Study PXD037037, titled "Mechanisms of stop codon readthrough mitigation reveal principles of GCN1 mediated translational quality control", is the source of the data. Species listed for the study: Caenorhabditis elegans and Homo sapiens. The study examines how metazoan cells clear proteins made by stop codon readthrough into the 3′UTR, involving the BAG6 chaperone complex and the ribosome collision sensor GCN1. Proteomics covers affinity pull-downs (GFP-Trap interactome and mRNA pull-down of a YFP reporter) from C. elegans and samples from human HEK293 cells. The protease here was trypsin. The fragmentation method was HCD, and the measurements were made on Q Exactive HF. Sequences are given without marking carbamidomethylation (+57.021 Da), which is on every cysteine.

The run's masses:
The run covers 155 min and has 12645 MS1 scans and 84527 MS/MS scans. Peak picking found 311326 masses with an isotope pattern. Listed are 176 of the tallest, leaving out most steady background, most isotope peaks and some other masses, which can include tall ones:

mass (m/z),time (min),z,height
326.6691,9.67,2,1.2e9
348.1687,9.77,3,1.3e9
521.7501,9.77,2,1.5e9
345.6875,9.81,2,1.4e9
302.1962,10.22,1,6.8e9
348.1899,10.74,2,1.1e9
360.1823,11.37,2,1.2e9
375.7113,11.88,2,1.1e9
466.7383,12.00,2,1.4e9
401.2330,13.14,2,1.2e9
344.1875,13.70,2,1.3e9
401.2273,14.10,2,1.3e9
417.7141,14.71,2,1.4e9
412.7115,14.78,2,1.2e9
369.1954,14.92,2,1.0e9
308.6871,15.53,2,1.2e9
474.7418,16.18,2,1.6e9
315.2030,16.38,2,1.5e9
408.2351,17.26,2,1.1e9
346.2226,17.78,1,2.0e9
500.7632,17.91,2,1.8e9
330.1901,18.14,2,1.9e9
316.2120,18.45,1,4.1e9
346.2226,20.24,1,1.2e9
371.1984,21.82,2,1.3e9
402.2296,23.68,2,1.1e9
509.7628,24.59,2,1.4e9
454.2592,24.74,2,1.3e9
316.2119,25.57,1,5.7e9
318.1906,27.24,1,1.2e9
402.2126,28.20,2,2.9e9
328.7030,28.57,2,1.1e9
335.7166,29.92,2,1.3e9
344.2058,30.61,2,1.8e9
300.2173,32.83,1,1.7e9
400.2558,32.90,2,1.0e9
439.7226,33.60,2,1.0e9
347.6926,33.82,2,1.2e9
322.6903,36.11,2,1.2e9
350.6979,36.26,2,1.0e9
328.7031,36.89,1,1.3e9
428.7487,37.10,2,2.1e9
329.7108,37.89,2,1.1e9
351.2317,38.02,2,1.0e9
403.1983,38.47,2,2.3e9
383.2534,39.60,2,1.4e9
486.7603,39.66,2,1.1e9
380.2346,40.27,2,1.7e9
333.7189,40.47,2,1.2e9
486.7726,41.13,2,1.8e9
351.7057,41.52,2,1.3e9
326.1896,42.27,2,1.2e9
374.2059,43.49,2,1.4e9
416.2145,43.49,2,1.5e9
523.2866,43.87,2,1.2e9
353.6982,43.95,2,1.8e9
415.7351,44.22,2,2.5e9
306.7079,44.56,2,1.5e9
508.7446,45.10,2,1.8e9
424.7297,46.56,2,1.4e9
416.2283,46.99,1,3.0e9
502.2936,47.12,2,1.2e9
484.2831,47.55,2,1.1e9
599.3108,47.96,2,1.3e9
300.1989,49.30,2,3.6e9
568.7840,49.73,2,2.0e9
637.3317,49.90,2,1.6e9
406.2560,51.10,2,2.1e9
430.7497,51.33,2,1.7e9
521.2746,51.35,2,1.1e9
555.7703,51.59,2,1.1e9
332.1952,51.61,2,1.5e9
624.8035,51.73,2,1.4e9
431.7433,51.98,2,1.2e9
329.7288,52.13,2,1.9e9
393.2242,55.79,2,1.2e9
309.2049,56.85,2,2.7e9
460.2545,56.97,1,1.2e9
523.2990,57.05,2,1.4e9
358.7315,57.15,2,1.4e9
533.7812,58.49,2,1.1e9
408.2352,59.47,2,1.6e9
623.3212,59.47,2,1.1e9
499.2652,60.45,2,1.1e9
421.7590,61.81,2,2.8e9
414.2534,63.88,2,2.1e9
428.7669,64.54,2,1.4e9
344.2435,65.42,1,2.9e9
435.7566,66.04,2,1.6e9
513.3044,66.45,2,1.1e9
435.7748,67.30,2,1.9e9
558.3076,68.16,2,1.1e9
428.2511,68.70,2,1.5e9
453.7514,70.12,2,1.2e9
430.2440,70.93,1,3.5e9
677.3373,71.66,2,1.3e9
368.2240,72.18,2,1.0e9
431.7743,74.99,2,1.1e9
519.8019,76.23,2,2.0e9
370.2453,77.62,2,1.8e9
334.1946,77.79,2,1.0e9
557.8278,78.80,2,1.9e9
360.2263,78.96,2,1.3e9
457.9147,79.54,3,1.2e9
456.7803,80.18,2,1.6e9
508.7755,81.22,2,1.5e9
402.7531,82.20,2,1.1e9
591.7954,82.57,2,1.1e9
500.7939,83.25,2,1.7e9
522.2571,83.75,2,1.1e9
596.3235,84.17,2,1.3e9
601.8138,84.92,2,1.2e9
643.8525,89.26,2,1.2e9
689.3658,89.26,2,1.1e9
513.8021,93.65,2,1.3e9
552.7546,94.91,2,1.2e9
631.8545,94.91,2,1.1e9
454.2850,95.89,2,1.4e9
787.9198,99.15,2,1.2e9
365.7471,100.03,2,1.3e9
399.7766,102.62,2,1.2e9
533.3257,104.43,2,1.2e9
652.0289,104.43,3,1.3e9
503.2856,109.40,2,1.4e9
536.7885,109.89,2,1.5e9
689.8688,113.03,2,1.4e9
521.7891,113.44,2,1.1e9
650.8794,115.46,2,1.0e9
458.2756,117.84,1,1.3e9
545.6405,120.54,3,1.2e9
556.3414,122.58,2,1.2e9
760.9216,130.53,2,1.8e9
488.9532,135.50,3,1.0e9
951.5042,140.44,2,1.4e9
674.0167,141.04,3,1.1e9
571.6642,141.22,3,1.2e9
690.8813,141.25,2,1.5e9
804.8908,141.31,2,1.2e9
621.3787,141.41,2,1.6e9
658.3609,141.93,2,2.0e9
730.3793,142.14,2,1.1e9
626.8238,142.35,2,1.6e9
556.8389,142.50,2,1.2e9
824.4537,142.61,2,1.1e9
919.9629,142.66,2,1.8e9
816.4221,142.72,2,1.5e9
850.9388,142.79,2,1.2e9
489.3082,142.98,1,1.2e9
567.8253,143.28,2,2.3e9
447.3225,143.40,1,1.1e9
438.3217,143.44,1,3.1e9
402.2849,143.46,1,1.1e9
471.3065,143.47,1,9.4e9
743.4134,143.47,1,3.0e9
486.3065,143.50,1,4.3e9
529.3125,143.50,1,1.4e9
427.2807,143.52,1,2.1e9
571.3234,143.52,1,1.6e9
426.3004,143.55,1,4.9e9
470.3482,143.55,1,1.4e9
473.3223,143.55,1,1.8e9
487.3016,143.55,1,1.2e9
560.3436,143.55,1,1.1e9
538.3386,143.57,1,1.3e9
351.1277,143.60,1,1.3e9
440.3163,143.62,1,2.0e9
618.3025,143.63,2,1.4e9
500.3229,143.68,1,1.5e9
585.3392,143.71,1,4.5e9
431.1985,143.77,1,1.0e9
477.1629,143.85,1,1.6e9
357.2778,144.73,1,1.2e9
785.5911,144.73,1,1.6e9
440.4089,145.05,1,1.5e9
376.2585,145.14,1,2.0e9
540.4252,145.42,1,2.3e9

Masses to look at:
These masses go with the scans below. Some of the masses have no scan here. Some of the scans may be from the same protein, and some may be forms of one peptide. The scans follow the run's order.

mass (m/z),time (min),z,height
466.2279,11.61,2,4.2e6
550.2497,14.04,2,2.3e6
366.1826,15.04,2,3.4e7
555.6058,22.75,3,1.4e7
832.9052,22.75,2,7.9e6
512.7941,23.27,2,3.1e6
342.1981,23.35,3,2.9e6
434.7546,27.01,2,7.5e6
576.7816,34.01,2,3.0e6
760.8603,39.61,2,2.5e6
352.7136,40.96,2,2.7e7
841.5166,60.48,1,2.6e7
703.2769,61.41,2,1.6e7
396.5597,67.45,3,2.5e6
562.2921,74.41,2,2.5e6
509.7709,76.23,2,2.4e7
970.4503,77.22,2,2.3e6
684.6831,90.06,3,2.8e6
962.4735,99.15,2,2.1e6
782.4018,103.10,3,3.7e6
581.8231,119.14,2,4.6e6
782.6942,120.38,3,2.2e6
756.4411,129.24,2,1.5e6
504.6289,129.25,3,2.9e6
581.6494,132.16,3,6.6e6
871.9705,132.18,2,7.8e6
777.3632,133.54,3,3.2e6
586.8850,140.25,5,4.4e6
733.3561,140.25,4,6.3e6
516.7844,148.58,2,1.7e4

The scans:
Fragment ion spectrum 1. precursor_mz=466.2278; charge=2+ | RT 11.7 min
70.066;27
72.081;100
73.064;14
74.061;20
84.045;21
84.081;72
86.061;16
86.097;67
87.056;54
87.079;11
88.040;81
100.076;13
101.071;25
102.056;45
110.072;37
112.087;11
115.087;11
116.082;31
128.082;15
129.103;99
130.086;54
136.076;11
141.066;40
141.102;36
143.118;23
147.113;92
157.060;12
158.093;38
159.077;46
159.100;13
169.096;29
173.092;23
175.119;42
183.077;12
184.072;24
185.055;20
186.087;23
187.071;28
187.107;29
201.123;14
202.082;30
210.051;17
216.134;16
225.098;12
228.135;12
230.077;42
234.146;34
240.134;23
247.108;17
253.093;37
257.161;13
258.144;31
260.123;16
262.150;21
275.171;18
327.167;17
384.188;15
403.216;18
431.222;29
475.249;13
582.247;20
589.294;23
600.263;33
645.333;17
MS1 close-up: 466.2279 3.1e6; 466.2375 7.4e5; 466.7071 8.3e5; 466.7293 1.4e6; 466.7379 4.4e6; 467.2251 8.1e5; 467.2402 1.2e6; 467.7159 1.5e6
What each peak is: {"y1+": 147.113, "y2+": 275.171, "y4+": 475.249, "y5+": 589.294, "b2+": 230.077, "y1-H2O+": 129.103, "y1-NH3+": 130.086, "y2-H2O+": 257.161, "y2-NH3+": 258.144, "a1+": 87.056, "a2+": 202.082, "immonium E-H2O": 84.045, "immonium K-NH3": 84.081, "immonium L/I": 86.097, "immonium D": 88.040, "immonium Q": 101.071, "immonium E": 102.056}
Rank 1: NDLNAEQK, probability 99%
Source protein: Uncharacterized protein byn-1 (byn-1, Q20932)

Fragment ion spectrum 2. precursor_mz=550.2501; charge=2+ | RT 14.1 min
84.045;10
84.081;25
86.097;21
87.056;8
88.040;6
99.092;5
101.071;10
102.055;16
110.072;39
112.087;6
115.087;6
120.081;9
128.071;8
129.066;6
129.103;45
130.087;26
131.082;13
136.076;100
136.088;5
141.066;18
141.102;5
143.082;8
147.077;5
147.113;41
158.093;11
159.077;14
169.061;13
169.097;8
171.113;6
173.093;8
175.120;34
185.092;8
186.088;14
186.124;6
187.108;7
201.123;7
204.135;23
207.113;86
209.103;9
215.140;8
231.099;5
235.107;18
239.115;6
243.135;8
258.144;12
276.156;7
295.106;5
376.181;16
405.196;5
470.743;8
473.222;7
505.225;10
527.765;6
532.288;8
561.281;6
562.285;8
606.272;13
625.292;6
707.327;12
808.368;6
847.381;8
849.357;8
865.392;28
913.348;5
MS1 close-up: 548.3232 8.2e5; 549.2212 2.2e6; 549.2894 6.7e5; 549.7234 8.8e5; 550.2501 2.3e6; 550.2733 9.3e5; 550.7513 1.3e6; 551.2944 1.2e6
What each peak is: {"y1+": 147.113, "y2+": 204.135, "y4+": 376.181, "y5+": 505.225, "y6+": 606.272, "y7+": 707.327, "y8+": 808.368, "y9+": 865.392, "b2+": 235.107, "y1-H2O+": 129.103, "y1-NH3+": 130.087, "y2-H2O+": 186.124, "y2-NH3+": 187.108, "y9-H2O+": 847.381, "a2+": 207.113, "GT-CO internal": 131.082, "GT-H2O internal": 141.066, "GT internal": 159.077, "TE internal": 231.099, "immonium E-H2O": 84.045, "immonium K-NH3": 84.081, "immonium D": 88.040, "immonium E": 102.055, "immonium Y": 136.076}
Rank 1: AYGTTTEGDGK, probability 99%
Source protein: Major sperm protein (tag-267, Q23205)

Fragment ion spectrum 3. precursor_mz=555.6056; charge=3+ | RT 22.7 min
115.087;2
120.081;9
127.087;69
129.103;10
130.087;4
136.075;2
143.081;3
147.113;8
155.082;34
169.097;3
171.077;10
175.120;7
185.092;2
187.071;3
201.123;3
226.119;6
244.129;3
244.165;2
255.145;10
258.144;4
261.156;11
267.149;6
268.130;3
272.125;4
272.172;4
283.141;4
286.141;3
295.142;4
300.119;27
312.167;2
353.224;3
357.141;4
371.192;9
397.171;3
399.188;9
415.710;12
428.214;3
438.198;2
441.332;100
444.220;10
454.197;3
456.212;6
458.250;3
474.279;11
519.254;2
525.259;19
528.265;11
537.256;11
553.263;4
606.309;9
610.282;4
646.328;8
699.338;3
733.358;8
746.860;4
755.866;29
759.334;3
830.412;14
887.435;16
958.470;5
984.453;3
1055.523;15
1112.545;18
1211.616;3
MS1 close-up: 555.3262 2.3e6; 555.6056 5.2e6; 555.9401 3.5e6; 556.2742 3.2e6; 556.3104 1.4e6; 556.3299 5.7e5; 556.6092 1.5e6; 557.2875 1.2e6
What each peak is: {"y1+": 147.113, "y4+": 474.279, "y6+": 646.328, "y7+": 733.358, "y8+": 830.412, "y8++": 415.710, "y9+": 887.435, "y9++": 444.220, "y10+": 958.470, "y11+": 1055.523, "y11++": 528.265, "y12+": 1112.545, "y13+": 1211.616, "y13++": 606.309, "y15++": 699.338, "y16++": 755.866, "b2+": 155.082, "b3+": 268.130, "b5+": 454.197, "b6+": 553.263, "b7+": 610.282, "y1-H2O+": 129.103, "y1-NH3+": 130.087, "y16-H2O++": 746.860, "a2+": 127.087, "P(+15.99)G-CO internal": 143.081, "PA internal": 169.097, "P(+15.99)G internal": 171.077, "PS internal": 185.092, "GE internal": 187.071, "GPA internal": 226.119, "GPAG internal": 283.141, "GEV internal": 286.141, "P(+15.99)GE internal": 300.119, "PSGD internal": 357.141, "PP(+15.99)GE internal": 397.171, "P(+15.99)GEV internal": 399.188, "P(+15.99)GEVG internal": 456.212}
Rank 1: GPP(+15.99)GEVGPAGPSGDNGRK, probability 90%
Source protein: Nematode cuticle collagen N-terminal domain-containing protein (col-140, Q19813)

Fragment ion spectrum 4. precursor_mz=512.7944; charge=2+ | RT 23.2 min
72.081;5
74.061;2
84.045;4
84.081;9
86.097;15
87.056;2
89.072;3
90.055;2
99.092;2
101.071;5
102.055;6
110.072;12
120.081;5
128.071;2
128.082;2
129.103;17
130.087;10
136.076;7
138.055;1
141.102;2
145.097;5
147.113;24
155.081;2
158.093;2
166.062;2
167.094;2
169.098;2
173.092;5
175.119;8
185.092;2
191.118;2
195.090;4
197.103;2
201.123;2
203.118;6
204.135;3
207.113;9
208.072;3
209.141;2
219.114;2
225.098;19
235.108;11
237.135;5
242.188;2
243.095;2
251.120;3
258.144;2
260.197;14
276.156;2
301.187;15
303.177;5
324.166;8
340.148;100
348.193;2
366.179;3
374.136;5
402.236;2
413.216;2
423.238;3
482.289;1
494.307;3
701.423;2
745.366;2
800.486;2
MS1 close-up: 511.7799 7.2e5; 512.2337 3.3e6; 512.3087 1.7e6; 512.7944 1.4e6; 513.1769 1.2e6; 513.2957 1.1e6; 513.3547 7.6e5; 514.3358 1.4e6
What each peak is: {"y1+": 147.113, "y2+": 204.135, "y3+": 301.187, "y4+": 402.236, "y7+": 701.423, "y8+": 800.486, "b2+": 225.098, "b3+": 324.166, "b4+": 423.238, "y1-H2O+": 129.103, "y1-NH3+": 130.087, "b6-H2O++": 303.177, "a2+": 197.103, "immonium V": 72.081, "immonium T": 74.061, "immonium K-NH3": 84.081, "immonium H": 110.072}
Rank 1: SHVVVTTPGK, probability 99%
Source protein: RNA helicase (C24H12.4, O17157)

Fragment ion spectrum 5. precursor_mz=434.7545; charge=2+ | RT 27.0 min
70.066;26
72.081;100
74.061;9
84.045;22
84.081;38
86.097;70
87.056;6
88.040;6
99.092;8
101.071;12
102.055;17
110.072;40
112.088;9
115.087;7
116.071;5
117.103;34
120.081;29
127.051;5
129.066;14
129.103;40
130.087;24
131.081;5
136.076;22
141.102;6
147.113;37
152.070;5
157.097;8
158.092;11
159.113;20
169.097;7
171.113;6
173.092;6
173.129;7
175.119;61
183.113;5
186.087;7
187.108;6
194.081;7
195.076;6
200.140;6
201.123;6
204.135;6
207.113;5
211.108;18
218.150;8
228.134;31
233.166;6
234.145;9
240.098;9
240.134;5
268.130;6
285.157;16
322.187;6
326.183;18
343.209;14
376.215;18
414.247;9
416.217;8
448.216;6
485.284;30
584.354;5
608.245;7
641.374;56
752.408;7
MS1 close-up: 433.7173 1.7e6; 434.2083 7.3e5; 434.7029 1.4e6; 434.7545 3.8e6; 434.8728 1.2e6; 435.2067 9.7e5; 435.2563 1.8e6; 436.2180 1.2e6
What each peak is: {"y1+": 175.119, "y3+": 343.209, "y4+": 414.247, "y5+": 485.284, "y6+": 584.354, "y7+": 641.374, "b2+": 228.134, "b3+": 285.157, "y1-NH3+": 158.092, "y3-NH3+": 326.183, "y8-NH3+": 752.408, "b2-NH3+": 211.108, "b3-NH3+": 268.130, "a2+": 200.140, "AAP internal": 240.134, "immonium P": 70.066, "immonium V": 72.081, "immonium Q-NH3": 84.045, "immonium Q": 101.071, "immonium R-NH3": 112.088}
Rank 1: VQGVAAPAR, probability 99%
Source protein: Ubiquitin-like domain-containing protein (tag-353, Q93559)

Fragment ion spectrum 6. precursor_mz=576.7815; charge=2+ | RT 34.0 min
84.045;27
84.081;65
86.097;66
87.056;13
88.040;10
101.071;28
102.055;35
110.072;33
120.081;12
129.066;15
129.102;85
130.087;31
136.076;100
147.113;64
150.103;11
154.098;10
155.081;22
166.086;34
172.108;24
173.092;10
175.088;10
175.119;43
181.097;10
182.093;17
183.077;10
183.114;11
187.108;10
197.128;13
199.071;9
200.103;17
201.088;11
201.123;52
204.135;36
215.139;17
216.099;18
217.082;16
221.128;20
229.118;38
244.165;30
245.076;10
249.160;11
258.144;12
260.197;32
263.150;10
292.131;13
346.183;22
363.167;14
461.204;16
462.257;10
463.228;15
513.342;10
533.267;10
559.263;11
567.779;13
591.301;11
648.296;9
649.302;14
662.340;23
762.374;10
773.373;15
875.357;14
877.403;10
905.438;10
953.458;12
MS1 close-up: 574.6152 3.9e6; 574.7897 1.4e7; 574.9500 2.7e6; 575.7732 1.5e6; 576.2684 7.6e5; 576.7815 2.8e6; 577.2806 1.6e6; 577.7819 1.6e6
What each peak is: {"y1+": 147.113, "y2+": 260.197, "y4+": 462.257, "y5+": 591.301, "y6+": 662.340, "y8+": 953.458, "b2+": 200.103, "b3+": 363.167, "y1-H2O+": 129.102, "y1-NH3+": 130.087, "y7-NH3+": 773.373, "b2-H2O+": 182.093, "b2-NH3+": 183.077, "b8-H2O+": 875.357, "a1+": 101.071, "a2+": 172.108, "precursor-H2O++": 567.779, "immonium E-H2O": 84.045, "immonium K-NH3": 84.081, "immonium L/I": 86.097, "immonium D": 88.040, "immonium E": 102.055, "immonium Y": 136.076}
Rank 1: QAYQAESDLK, probability 99%
Source protein: Ubiquitin-like domain-containing protein (tag-353, Q93559)

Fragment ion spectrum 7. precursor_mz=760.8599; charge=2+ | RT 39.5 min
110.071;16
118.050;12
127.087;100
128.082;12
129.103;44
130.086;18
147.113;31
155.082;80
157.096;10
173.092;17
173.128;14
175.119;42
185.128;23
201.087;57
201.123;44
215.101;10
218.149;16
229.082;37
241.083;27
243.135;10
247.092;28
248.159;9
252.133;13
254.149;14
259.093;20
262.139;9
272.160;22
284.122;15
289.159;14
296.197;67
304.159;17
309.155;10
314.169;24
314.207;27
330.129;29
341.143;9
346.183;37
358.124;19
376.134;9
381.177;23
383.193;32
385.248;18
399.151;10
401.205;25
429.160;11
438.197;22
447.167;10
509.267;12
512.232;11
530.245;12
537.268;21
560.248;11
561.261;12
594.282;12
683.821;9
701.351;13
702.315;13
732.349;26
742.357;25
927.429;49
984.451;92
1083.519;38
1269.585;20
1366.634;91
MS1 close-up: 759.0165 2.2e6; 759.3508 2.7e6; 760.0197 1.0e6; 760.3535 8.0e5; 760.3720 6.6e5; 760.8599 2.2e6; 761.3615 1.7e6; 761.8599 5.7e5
What each peak is: {"y1+": 175.119, "y3+": 346.183, "y7+": 702.315, "y10+": 927.429, "y11+": 984.451, "y12+": 1083.519, "y14+": 1269.585, "y15+": 1366.634, "y15++": 683.821, "y16++": 732.349, "b2+": 155.082, "b3+": 252.133, "b4+": 309.155, "b5+": 438.197, "b6+": 537.268, "b7+": 594.282, "a2+": 127.087, "VG-CO internal": 129.103, "VG internal": 157.096, "VGP internal": 254.149, "PGE internal": 284.122, "PPGE internal": 381.177, "PGEV internal": 383.193}
Rank 1: GPPGEVGPAGPSGDNGR, probability 99%
Source protein: Nematode cuticle collagen N-terminal domain-containing protein (col-140, Q19813)

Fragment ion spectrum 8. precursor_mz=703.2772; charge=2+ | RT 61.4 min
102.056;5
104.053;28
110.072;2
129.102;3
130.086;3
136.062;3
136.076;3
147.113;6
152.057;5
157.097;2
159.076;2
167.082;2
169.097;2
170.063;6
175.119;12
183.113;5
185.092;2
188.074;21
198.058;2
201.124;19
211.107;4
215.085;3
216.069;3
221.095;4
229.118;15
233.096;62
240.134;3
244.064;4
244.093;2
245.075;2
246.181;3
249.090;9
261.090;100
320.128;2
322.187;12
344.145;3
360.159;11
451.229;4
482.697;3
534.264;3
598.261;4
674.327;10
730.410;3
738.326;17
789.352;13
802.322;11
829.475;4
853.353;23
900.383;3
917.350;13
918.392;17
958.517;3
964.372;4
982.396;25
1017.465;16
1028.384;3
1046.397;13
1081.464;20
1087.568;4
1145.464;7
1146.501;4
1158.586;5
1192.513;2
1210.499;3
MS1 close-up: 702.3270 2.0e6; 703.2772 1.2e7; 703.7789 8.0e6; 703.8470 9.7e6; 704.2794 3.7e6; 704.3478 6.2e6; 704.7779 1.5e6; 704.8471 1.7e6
What each peak is: {"y1+": 175.119, "y2+": 322.187, "y3+": 451.229, "y4+": 598.261, "y6+": 802.322, "y7+": 917.350, "y8+": 1046.397, "y9+": 1145.464, "b2+": 261.090, "b3+": 360.159, "y4-CH4SO+": 534.264, "y6-CH4SO+": 738.326, "y7-CH4SO+": 853.353, "y8-CH4SO+": 982.396, "y8-H2O+": 1028.384, "y9-CH4SO+": 1081.464, "y10-CH4SO+": 1210.499, "a2+": 233.096, "EV-CO internal": 201.124, "EV-H2O internal": 211.107, "EV internal": 229.118, "ED internal": 245.075, "VED internal": 344.145, "immonium E": 102.056, "immonium M": 104.053}
Rank 1: MEVEDGM(+15.99)M(+15.99)EFR, probability 99%
Source protein: Nematode cuticle collagen N-terminal domain-containing protein (col-140, Q19813)
Probable second peptide in the scan: M(+15.99)TAEEVQDQIVK [z=2] - y1+ 147.113, y2+ 246.181, b2+ 249.090, b3+ 320.128, y6+ 730.410, y7+ 829.475, y8+ 958.517, y9+ 1087.568

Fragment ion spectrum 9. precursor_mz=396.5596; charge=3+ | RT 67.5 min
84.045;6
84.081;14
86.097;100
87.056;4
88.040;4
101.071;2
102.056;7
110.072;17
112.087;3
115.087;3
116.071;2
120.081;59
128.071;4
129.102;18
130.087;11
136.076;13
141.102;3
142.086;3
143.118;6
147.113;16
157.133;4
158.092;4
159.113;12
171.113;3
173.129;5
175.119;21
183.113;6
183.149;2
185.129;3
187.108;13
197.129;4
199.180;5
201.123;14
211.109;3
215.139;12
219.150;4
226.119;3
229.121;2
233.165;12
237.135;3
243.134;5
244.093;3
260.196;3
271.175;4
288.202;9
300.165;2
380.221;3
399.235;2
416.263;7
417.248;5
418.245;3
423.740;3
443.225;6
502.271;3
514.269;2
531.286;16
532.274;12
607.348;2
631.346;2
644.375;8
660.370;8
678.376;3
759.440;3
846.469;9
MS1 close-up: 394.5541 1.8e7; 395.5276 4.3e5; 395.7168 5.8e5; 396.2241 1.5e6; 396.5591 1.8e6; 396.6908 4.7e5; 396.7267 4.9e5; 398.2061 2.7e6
What each peak is: {"y1+": 147.113, "y3+": 418.245, "y5+": 660.370, "y6+": 759.440, "y6++": 380.221, "y7+": 846.469, "y7++": 423.740, "b2+": 243.134, "y1-H2O+": 129.102, "y1-NH3+": 130.087, "a2+": 215.139, "ELR internal": 399.235, "immonium E-H2O": 84.045, "immonium K-NH3": 84.081, "immonium L/I": 86.097, "immonium D": 88.040, "immonium E": 102.056, "immonium R-NH3": 112.087}
Rank 1: IEVSVELRDK, probability 99%
Source protein: RNA helicase (C24H12.4, O17157)

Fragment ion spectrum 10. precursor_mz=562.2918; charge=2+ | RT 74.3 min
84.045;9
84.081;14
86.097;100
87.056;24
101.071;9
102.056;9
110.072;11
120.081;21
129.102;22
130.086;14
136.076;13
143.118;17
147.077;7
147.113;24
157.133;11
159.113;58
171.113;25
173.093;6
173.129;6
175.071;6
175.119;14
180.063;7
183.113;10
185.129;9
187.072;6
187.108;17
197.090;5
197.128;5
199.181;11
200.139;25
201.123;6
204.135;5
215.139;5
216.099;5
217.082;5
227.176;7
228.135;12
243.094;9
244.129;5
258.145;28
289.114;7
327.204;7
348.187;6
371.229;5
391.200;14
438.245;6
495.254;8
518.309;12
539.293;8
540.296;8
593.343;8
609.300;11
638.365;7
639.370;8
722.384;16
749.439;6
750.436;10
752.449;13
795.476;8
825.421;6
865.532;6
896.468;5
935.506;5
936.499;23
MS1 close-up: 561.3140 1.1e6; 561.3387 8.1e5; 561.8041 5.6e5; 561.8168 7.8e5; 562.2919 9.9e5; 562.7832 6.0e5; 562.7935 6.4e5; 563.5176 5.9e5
What each peak is: {"y1+": 147.113, "y2+": 204.135, "y4+": 348.187, "y5+": 495.254, "y6+": 609.300, "y7+": 722.384, "b2+": 175.071, "b3+": 289.114, "y1-H2O+": 129.102, "y1-NH3+": 130.086, "y2-NH3+": 187.108, "a2+": 147.077, "immonium K-NH3": 84.081, "immonium L/I": 86.097, "immonium N": 87.056, "immonium F": 120.081}
Rank 1: SSNIINFGSGK, probability 99%
Source protein: Domain of unknown function WSN domain-containing protein (CELE_M162.7, H2L2I7)

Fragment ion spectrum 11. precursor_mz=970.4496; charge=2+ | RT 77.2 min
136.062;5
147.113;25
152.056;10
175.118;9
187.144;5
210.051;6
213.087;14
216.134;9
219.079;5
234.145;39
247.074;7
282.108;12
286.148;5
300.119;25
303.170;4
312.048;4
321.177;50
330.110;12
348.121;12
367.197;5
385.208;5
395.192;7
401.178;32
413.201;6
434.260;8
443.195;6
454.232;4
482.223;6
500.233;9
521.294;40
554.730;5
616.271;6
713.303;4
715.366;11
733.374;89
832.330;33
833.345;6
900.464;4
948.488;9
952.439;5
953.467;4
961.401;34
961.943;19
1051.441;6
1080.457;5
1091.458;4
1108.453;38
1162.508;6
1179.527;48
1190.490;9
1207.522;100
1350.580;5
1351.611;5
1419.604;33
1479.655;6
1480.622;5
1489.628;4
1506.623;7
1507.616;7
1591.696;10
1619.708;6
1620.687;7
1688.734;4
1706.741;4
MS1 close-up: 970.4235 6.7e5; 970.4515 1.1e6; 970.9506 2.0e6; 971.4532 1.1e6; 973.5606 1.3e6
What each peak is: {"y1+": 147.113, "y2+": 234.145, "y3+": 321.177, "y4+": 434.260, "y5+": 521.294, "y7+": 733.374, "b2+": 286.148, "b3+": 401.178, "b5+": 616.271, "b7+": 832.330, "b9+": 1108.453, "b9++": 554.730, "b10+": 1207.522, "b12+": 1419.604, "b13+": 1506.623, "b14+": 1619.708, "b15+": 1706.741, "y2-H2O+": 216.134, "y3-H2O+": 303.170, "y7-H2O+": 715.366, "b10-NH3+": 1190.490, "b13-NH3+": 1489.628, "b15-H2O+": 1688.734, "a9+": 1080.457, "a10+": 1179.527, "precursor-NH3++": 961.943, "PD internal": 213.087, "PDS-H2O internal": 282.108, "PDS internal": 300.119, "PDSL internal": 413.201, "PDSLS internal": 500.233, "b13+ M+1": 1507.616}
Rank 1: REDSQTDEFVPDSLSSK, probability 99%
Source protein: Uncharacterized protein byn-1 (byn-1, Q20932)

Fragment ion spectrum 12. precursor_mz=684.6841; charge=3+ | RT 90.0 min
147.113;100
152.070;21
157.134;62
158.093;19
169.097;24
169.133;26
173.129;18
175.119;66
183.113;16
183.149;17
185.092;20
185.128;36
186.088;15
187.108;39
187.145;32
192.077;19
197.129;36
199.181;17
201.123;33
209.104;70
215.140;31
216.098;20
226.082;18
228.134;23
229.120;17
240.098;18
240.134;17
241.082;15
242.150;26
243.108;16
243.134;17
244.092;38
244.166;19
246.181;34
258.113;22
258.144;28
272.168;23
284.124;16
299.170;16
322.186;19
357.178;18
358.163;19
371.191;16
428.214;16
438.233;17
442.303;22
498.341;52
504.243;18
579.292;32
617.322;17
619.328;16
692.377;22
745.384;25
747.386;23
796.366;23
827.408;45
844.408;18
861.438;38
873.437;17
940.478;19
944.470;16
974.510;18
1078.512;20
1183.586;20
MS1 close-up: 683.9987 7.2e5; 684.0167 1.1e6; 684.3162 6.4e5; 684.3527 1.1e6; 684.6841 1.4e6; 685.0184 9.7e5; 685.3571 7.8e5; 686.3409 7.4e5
What each peak is: {"y1+": 147.113, "y5+": 619.328, "y6+": 747.386, "y7+": 861.438, "y8+": 974.510, "b2+": 209.104, "b3+": 322.186, "b5+": 579.292, "b6+": 692.377, "b9+": 1078.512, "y7-NH3+": 844.408, "b16-H2O++": 944.470, "EIN internal": 357.178, "LEQ internal": 371.191}
Rank 1: AHLEQIQEEINQQMGRK, probability 99%
Source protein: RNA helicase (C24H12.4, O17157)

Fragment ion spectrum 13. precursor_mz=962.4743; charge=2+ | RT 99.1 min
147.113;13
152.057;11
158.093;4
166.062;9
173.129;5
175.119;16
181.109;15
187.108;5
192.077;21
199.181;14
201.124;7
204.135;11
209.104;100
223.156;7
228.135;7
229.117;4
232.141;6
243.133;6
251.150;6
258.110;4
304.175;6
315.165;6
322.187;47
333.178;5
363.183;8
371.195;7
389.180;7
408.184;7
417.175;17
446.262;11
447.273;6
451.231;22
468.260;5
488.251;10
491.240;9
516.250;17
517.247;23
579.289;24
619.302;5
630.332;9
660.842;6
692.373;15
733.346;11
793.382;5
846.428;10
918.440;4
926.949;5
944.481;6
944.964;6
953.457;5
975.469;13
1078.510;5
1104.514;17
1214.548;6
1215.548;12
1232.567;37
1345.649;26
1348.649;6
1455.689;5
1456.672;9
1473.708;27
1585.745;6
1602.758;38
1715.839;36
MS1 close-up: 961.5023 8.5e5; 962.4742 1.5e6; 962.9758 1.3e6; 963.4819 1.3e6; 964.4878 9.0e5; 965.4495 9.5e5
Relative to scan 12, the neutral mass is about 128.10 Da lighter. The peaks in common include that scan's b2+, b3+, b5+, b6+ and b9+. Shifted by that mass: that scan's y5+ to 491.240 (y4+ here), y6+ to 619.302 (y5+ here), y7+ to 733.346 (y6+ here), y8+ to 846.428 (y7+ here).
What each peak is: {"y1+": 175.119, "y2+": 232.141, "y3+": 363.183, "y4+": 491.240, "y5+": 619.302, "y6+": 733.346, "y7+": 846.428, "y8+": 975.469, "y9+": 1104.514, "y10+": 1232.567, "y11+": 1345.649, "y12+": 1473.708, "y13+": 1602.758, "y14+": 1715.839, "y15++": 926.949, "b2+": 209.104, "b3+": 322.187, "b4+": 451.231, "b5+": 579.289, "b6+": 692.373, "b9+": 1078.510, "y1-NH3+": 158.093, "y10-H2O+": 1214.548, "y10-NH3+": 1215.548, "y12-H2O+": 1455.689, "y12-NH3+": 1456.672, "y13-NH3+": 1585.745, "y15-NH3++": 918.440, "b3-H2O+": 304.175, "a2+": 181.109, "precursor-H2O++": 953.457, "HL-CO internal": 223.156, "IN internal": 228.135, "LE internal": 243.133, "HL internal": 251.150, "EQ internal": 258.110, "LEQ internal": 371.195}
Rank 1: AHLEQIQEEINQQMGR, probability 99%
Source protein: RNA helicase (C24H12.4, O17157)

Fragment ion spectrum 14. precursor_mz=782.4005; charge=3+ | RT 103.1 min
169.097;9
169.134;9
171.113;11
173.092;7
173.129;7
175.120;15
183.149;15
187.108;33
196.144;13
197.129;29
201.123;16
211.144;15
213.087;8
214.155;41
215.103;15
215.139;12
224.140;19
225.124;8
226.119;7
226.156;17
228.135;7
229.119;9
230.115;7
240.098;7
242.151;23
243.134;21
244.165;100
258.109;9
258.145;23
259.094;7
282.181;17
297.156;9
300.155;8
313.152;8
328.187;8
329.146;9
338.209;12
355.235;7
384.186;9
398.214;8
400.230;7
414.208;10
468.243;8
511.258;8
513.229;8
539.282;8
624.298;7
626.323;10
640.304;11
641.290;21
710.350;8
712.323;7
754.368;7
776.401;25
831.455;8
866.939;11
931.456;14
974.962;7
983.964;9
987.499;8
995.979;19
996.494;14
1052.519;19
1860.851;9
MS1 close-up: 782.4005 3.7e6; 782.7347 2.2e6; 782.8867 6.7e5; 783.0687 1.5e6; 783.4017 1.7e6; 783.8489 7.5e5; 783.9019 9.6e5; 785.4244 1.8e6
What each peak is: {"y2+": 244.165, "y8+": 776.401, "y13++": 710.350, "y16++": 866.939, "y17++": 931.456, "y18++": 995.979, "y19++": 1052.519, "b2+": 242.151, "b3+": 355.235, "y2-H2O+": 226.156, "b2-H2O+": 224.140, "b2-NH3+": 225.124, "b3-NH3+": 338.209, "a2+": 214.155, "ERQ internal": 414.208}
Rank 1: QLLEEALERQETESATSSVPK, probability 90%
Source protein: Uncharacterized protein byn-1 (byn-1, Q20932)

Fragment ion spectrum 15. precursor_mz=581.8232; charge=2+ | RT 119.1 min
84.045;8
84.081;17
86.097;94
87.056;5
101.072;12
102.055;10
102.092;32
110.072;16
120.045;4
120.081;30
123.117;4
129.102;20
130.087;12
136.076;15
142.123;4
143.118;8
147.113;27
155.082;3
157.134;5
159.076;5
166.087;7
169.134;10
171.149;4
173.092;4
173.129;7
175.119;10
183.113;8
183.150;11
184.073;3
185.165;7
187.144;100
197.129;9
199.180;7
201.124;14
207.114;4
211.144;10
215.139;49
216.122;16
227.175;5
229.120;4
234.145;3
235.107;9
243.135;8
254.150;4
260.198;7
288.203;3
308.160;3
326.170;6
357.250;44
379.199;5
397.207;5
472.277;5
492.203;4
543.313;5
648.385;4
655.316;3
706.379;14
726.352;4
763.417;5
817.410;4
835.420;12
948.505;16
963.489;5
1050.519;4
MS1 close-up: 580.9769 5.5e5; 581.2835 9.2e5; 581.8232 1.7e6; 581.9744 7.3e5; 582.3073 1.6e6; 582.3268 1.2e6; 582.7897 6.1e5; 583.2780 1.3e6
What each peak is: {"y1+": 147.113, "y2+": 260.198, "y3+": 357.250, "y4+": 472.277, "y5+": 543.313, "y6+": 706.379, "y7+": 835.420, "y8+": 948.505, "b2+": 215.139, "y1-H2O+": 129.102, "y1-NH3+": 130.087, "y7-H2O+": 817.410, "b2-H2O+": 197.129, "a2+": 187.144, "PL-CO internal": 183.150, "LL-CO internal": 199.180, "YA-CO internal": 207.114, "PL internal": 211.144, "LL internal": 227.175, "YA internal": 235.107, "LE internal": 243.135, "DPL internal": 326.170, "ADPL internal": 397.207, "immonium E-H2O": 84.045, "immonium K-NH3": 84.081, "immonium L/I": 86.097, "immonium E": 102.055, "immonium Y": 136.076}
Rank 1: TLLEYADPLK, probability 99%
Source protein: Domain of unknown function WSN domain-containing protein (CELE_M162.7, H2L2I7)

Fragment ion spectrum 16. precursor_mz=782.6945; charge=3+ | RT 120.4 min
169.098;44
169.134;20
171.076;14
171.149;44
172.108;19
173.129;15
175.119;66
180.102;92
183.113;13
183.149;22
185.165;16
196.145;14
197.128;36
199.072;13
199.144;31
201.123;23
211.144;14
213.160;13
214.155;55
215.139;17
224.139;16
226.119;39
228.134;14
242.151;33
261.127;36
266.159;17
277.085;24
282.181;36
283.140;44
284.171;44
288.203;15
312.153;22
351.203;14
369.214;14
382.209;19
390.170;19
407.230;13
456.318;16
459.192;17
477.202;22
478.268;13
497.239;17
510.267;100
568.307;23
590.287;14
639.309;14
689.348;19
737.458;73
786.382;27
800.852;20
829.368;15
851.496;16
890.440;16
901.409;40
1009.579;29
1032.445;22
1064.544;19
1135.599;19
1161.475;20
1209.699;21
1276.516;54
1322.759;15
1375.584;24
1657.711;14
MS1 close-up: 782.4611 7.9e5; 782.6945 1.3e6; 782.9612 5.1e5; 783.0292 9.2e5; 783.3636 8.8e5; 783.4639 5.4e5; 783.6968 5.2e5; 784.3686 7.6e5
What each peak is: {"y2+": 284.171, "y4+": 510.267, "y5+": 639.309, "y6+": 786.382, "y7+": 901.409, "y8+": 1032.445, "y10+": 1276.516, "y11+": 1375.584, "y13++": 800.852, "y14+": 1657.711, "y14++": 829.368, "b2+": 261.127, "b3+": 390.170, "b4+": 477.202, "b5+": 590.287, "b6+": 689.348, "y2-H2O+": 266.159, "b2-CH4SO+": 197.128, "b4-H2O+": 459.192, "GPQ internal": 283.140, "VGPQ internal": 382.209}
Rank 1: LM(+15.99)ESLVGPQVDEMDFEPEHK, probability 99%
Source protein: RNA helicase (C24H12.4, O17157)

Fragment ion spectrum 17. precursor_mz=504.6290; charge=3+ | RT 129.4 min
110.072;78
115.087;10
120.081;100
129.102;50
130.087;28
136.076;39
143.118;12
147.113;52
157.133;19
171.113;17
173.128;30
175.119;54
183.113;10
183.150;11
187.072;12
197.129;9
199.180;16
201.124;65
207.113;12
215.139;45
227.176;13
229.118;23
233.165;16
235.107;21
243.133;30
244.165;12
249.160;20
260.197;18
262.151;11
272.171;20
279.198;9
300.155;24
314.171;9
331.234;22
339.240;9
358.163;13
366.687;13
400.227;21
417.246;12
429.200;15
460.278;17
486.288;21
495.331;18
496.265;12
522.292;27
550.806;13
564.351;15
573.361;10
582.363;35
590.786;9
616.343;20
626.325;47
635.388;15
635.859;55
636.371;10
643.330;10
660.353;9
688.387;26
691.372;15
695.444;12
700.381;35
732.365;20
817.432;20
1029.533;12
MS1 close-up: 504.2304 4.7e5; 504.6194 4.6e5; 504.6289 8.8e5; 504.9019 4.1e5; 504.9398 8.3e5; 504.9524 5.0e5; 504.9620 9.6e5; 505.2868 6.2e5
What each peak is: {"y1+": 147.113, "y2+": 260.197, "y3+": 331.234, "y4+": 460.278, "y5+": 573.361, "y6+": 688.387, "y7+": 817.432, "b3+": 339.240, "b5+": 495.331, "b6+": 582.363, "b7+": 695.444, "y1-H2O+": 129.102, "y1-NH3+": 130.087, "b6-H2O+": 564.351}
Rank 1: KPIGVSLEDLEALK, probability 99%
Source protein: Major sperm protein (tag-267, Q23205)

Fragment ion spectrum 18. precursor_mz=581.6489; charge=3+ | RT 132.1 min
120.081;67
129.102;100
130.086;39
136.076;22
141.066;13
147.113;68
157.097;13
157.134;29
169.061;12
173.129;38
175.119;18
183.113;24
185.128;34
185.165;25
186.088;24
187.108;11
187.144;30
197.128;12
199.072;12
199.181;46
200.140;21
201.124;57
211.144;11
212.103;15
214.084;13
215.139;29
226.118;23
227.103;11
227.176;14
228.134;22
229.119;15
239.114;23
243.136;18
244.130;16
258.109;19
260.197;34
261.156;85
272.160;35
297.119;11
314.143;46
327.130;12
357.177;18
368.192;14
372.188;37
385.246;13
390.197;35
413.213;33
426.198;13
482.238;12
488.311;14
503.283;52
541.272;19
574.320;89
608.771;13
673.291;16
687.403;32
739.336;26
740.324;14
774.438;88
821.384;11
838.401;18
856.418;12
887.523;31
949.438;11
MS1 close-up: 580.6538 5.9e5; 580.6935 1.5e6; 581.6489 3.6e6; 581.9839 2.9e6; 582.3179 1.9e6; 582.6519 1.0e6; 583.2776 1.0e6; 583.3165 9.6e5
What each peak is: {"y1+": 147.113, "y2+": 261.156, "y3+": 390.197, "y4+": 503.283, "y5+": 574.320, "y6+": 687.403, "y7+": 774.438, "y8+": 887.523, "b2+": 186.088, "b3+": 314.143, "b4+": 413.213, "b5+": 541.272, "b8+": 856.418, "y1-H2O+": 129.102, "y1-NH3+": 130.086, "y2-NH3+": 244.130, "y3-H2O+": 372.188, "y4-H2O++": 243.136, "b2-NH3+": 169.061, "b3-NH3+": 297.119, "b7-H2O+": 739.336, "b7-NH3+": 740.324, "b8-H2O+": 838.401, "LA-CO internal": 157.134, "IS-CO internal": 173.129, "IS-H2O internal": 183.113, "LA internal": 185.128, "SV internal": 187.108, "QV-CO internal": 200.140, "IS internal": 201.124, "QV internal": 228.134, "QE internal": 258.109, "SLA internal": 272.160, "VQE internal": 357.177, "ISLA internal": 385.246}
Rank 1: ANQVQESVISLALENK, probability 99%
Source protein: RNA helicase (C24H12.4, O17157)

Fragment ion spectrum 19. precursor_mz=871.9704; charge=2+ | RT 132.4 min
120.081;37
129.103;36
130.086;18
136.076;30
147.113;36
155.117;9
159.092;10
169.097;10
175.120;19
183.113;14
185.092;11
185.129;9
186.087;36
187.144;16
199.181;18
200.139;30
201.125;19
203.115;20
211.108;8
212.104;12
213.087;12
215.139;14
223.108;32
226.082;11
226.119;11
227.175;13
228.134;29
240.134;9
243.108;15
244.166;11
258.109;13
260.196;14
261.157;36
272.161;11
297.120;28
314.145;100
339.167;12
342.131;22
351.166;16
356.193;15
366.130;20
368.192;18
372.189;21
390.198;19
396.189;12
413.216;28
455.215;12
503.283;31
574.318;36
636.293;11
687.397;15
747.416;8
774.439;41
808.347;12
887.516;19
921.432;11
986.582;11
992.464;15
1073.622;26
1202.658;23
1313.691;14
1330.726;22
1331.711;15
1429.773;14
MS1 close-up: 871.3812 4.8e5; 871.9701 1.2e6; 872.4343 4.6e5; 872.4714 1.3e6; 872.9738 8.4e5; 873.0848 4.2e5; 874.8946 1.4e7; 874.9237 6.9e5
The same neutral mass as scan 18, at another charge and at about the same time. Recurring here: scan 18's y1+, y2+, y3+, y4+, y5+, y6+, y7+ and y8+.
What each peak is: {"y1+": 147.113, "y2+": 261.157, "y3+": 390.198, "y4+": 503.283, "y5+": 574.318, "y6+": 687.397, "y7+": 774.439, "y8+": 887.516, "y9+": 986.582, "y10+": 1073.622, "y11+": 1202.658, "y12+": 1330.726, "y13+": 1429.773, "b2+": 186.087, "b3+": 314.145, "b4+": 413.216, "y1-H2O+": 129.103, "y1-NH3+": 130.086, "y3-H2O+": 372.189, "y12-NH3+": 1313.691, "b3-NH3+": 297.120, "b4-NH3+": 396.189, "IS-H2O internal": 183.113, "LA internal": 185.129, "QV-CO internal": 200.139, "IS internal": 201.125, "QV internal": 228.134, "NQ internal": 243.108, "QE internal": 258.109, "SLA internal": 272.161, "QVQ internal": 356.193}
Rank 1: ANQVQESVISLALENK, probability 99%
Source protein: RNA helicase (C24H12.4, O17157)

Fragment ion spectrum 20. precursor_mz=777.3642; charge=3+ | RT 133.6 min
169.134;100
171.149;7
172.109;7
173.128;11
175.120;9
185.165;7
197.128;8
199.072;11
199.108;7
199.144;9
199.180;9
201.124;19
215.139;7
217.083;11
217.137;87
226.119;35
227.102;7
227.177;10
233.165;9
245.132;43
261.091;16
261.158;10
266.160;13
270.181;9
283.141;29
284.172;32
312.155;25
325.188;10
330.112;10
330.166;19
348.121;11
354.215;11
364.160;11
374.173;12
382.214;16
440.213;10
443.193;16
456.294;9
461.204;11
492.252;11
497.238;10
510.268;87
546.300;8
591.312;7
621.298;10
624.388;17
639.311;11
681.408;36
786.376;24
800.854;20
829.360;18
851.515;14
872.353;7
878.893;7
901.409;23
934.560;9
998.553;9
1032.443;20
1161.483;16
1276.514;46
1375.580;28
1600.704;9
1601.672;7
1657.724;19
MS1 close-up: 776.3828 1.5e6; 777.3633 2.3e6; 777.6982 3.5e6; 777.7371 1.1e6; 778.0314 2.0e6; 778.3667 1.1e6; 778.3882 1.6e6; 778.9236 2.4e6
Relative to scan 16, the neutral mass is about 15.99 Da lighter. Shared peaks include that scan's y6+, y7+, y8+, y10+, y11+, y13++, y14+ and y14++. Moved by the same mass: scan 16's b2+ to 245.132, b3+ to 374.173, b4+ to 461.204.
What each peak is: {"y2+": 284.172, "y4+": 510.268, "y5+": 639.311, "y6+": 786.376, "y7+": 901.409, "y8+": 1032.443, "y9+": 1161.483, "y10+": 1276.514, "y11+": 1375.580, "y13+": 1600.704, "y13++": 800.854, "y14+": 1657.724, "y14++": 829.360, "y15++": 878.893, "b2+": 245.132, "b3+": 374.173, "b4+": 461.204, "y2-H2O+": 266.160, "y4-H2O+": 492.252, "y5-H2O+": 621.298, "b4-H2O+": 443.193, "a2+": 217.137, "SL-CO internal": 173.128, "ES-H2O internal": 199.072, "EP-CO internal": 199.108, "SL internal": 201.124, "ES internal": 217.083, "PQ internal": 226.119, "EP internal": 227.102, "ME internal": 261.091, "LVG internal": 270.181, "GPQ internal": 283.141, "ESL-H2O internal": 312.155, "PQV internal": 325.188, "MES-H2O internal": 330.112, "ESL internal": 330.166, "MES internal": 348.121, "PEH internal": 364.160, "PQVD internal": 440.213}
Rank 1: LMESLVGPQVDEMDFEPEHK, probability 99%
Source protein: RNA helicase (C24H12.4, O17157)

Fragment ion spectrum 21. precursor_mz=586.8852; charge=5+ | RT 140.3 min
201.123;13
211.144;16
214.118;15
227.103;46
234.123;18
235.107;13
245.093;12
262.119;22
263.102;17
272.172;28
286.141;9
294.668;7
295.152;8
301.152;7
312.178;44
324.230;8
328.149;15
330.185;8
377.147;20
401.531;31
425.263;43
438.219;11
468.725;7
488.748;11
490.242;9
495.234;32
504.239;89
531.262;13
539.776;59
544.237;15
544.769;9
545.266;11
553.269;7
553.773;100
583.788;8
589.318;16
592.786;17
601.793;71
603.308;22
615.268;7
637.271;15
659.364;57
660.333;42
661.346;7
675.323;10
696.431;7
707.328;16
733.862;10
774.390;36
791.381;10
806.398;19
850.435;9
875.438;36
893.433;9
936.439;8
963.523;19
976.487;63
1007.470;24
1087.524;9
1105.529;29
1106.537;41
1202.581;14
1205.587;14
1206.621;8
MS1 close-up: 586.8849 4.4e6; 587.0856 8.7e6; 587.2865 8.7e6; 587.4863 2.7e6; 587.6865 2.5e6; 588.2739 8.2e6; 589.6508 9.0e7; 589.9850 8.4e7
What each peak is: {"y2+": 312.178, "y3+": 425.263, "y4++": 294.668, "y5+": 659.364, "y5++": 330.185, "y6+": 774.390, "y7+": 875.438, "y7++": 438.219, "y8+": 976.487, "y8++": 488.748, "y9+": 1105.529, "y9++": 553.269, "y10+": 1202.581, "y10++": 601.793, "y10+++": 401.531, "y11++": 675.323, "b3+": 286.141, "b6+": 707.328, "b7+": 806.398, "b8+": 893.433, "b9+": 1007.470, "b9++": 504.239, "b10+": 1106.537, "b10++": 553.773, "b11++": 603.308, "b12++": 660.333, "b13++": 733.862, "b14++": 791.381, "y2-NH3+": 295.152, "y9-H2O+": 1087.524, "y10-H2O++": 592.786, "b9-H2O++": 495.234, "b10-H2O++": 544.769, "b10-NH3++": 545.266, "NV internal": 214.118, "PE internal": 227.103, "NF-CO internal": 234.123, "AY internal": 235.107, "NF internal": 262.119, "DF internal": 263.102, "VSN internal": 301.152, "PET internal": 328.149, "NFD internal": 377.147}
Rank 1: GIDFHHVSNVVNFDFPETTDAYIHR, probability 99%
Source protein: RNA helicase (C24H12.4, O17157)

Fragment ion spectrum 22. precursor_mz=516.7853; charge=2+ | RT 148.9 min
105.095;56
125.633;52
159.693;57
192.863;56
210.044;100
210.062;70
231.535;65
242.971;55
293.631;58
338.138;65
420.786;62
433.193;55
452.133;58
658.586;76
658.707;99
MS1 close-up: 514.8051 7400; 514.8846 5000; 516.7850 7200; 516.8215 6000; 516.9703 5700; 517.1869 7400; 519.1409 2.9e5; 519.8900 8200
What each peak is: {"b3+": 433.193}
Rank 1: M(+15.99)ERQLAIR, probability 60%
Source protein: Uncharacterized protein (CELE_T18D3.6, Q22543), if the peptide is right

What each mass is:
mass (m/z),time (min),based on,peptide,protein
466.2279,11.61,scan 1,NDLNAEQK,byn-1
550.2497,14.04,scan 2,AYGTTTEGDGK,tag-267
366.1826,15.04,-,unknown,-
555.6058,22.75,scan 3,GPP(+15.99)GEVGPAGPSGDNGRK,col-140
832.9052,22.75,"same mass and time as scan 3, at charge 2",GPP(+15.99)GEVGPAGPSGDNGRK,col-140
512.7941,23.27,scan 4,SHVVVTTPGK,C24H12.4
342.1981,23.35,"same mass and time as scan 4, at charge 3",SHVVVTTPGK,C24H12.4
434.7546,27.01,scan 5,VQGVAAPAR,tag-353
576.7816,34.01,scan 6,QAYQAESDLK,tag-353
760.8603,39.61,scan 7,GPPGEVGPAGPSGDNGR,col-140
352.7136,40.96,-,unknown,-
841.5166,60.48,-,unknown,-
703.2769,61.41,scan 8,MEVEDGM(+15.99)M(+15.99)EFR,col-140
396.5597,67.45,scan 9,IEVSVELRDK,C24H12.4
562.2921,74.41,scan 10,SSNIINFGSGK,Domain of unknown function WSN domain-containing protein (H2L2I7)
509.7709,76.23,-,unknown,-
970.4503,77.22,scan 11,REDSQTDEFVPDSLSSK,byn-1
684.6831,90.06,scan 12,AHLEQIQEEINQQMGRK,C24H12.4
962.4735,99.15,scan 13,AHLEQIQEEINQQMGR,C24H12.4
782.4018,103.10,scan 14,QLLEEALERQETESATSSVPK,byn-1
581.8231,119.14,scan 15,TLLEYADPLK,Domain of unknown function WSN domain-containing protein (H2L2I7)
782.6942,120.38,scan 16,LM(+15.99)ESLVGPQVDEMDFEPEHK,C24H12.4
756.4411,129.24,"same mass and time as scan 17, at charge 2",KPIGVSLEDLEALK,tag-267
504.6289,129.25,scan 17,KPIGVSLEDLEALK,tag-267
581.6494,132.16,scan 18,ANQVQESVISLALENK,C24H12.4
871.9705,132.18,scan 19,ANQVQESVISLALENK,C24H12.4
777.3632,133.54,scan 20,LMESLVGPQVDEMDFEPEHK,C24H12.4
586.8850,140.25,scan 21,GIDFHHVSNVVNFDFPETTDAYIHR,C24H12.4
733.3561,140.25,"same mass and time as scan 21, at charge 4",GIDFHHVSNVVNFDFPETTDAYIHR,C24H12.4
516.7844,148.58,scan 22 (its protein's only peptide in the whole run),M(+15.99)ERQLAIR (uncertain),"Uncharacterized protein (Q22543), if the peptide is right (rests on one peptide)"

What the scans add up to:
- Scans 1, 11 and 14: 3 peptides of Uncharacterized protein byn-1 (byn-1, Q20932). These scans cover residues 43-59, 67-87 and 393-400 of its 449 residues.
- Scans 2 and 17: 2 peptides of Major sperm protein (tag-267, Q23205). These scans cover residues 47-60 and 174-184 of its 196 residues.
- Scans 3, 7 and 8: 3 peptides of Nematode cuticle collagen N-terminal domain-containing protein (col-140, Q19813). These scans cover residues 35-45 and 154-171 of its 289 residues.
- Scans 4, 9, 12, 13, 16, 18, 19, 20 and 21: 7 peptides of RNA helicase (C24H12.4, O17157). These scans cover residues 37-46, 70-89, 112-127, 214-223, 438-462 and 485-501 of its 634 residues.
- Scans 5 and 6: 2 peptides of Ubiquitin-like domain-containing protein (tag-353, Q93559). These scans cover residues 24-33 and 199-207 of its 361 residues.
- Scans 10 and 15: 2 peptides of Domain of unknown function WSN domain-containing protein (CELE_M162.7, H2L2I7). These scans cover residues 79-89 and 652-661 of its 735 residues.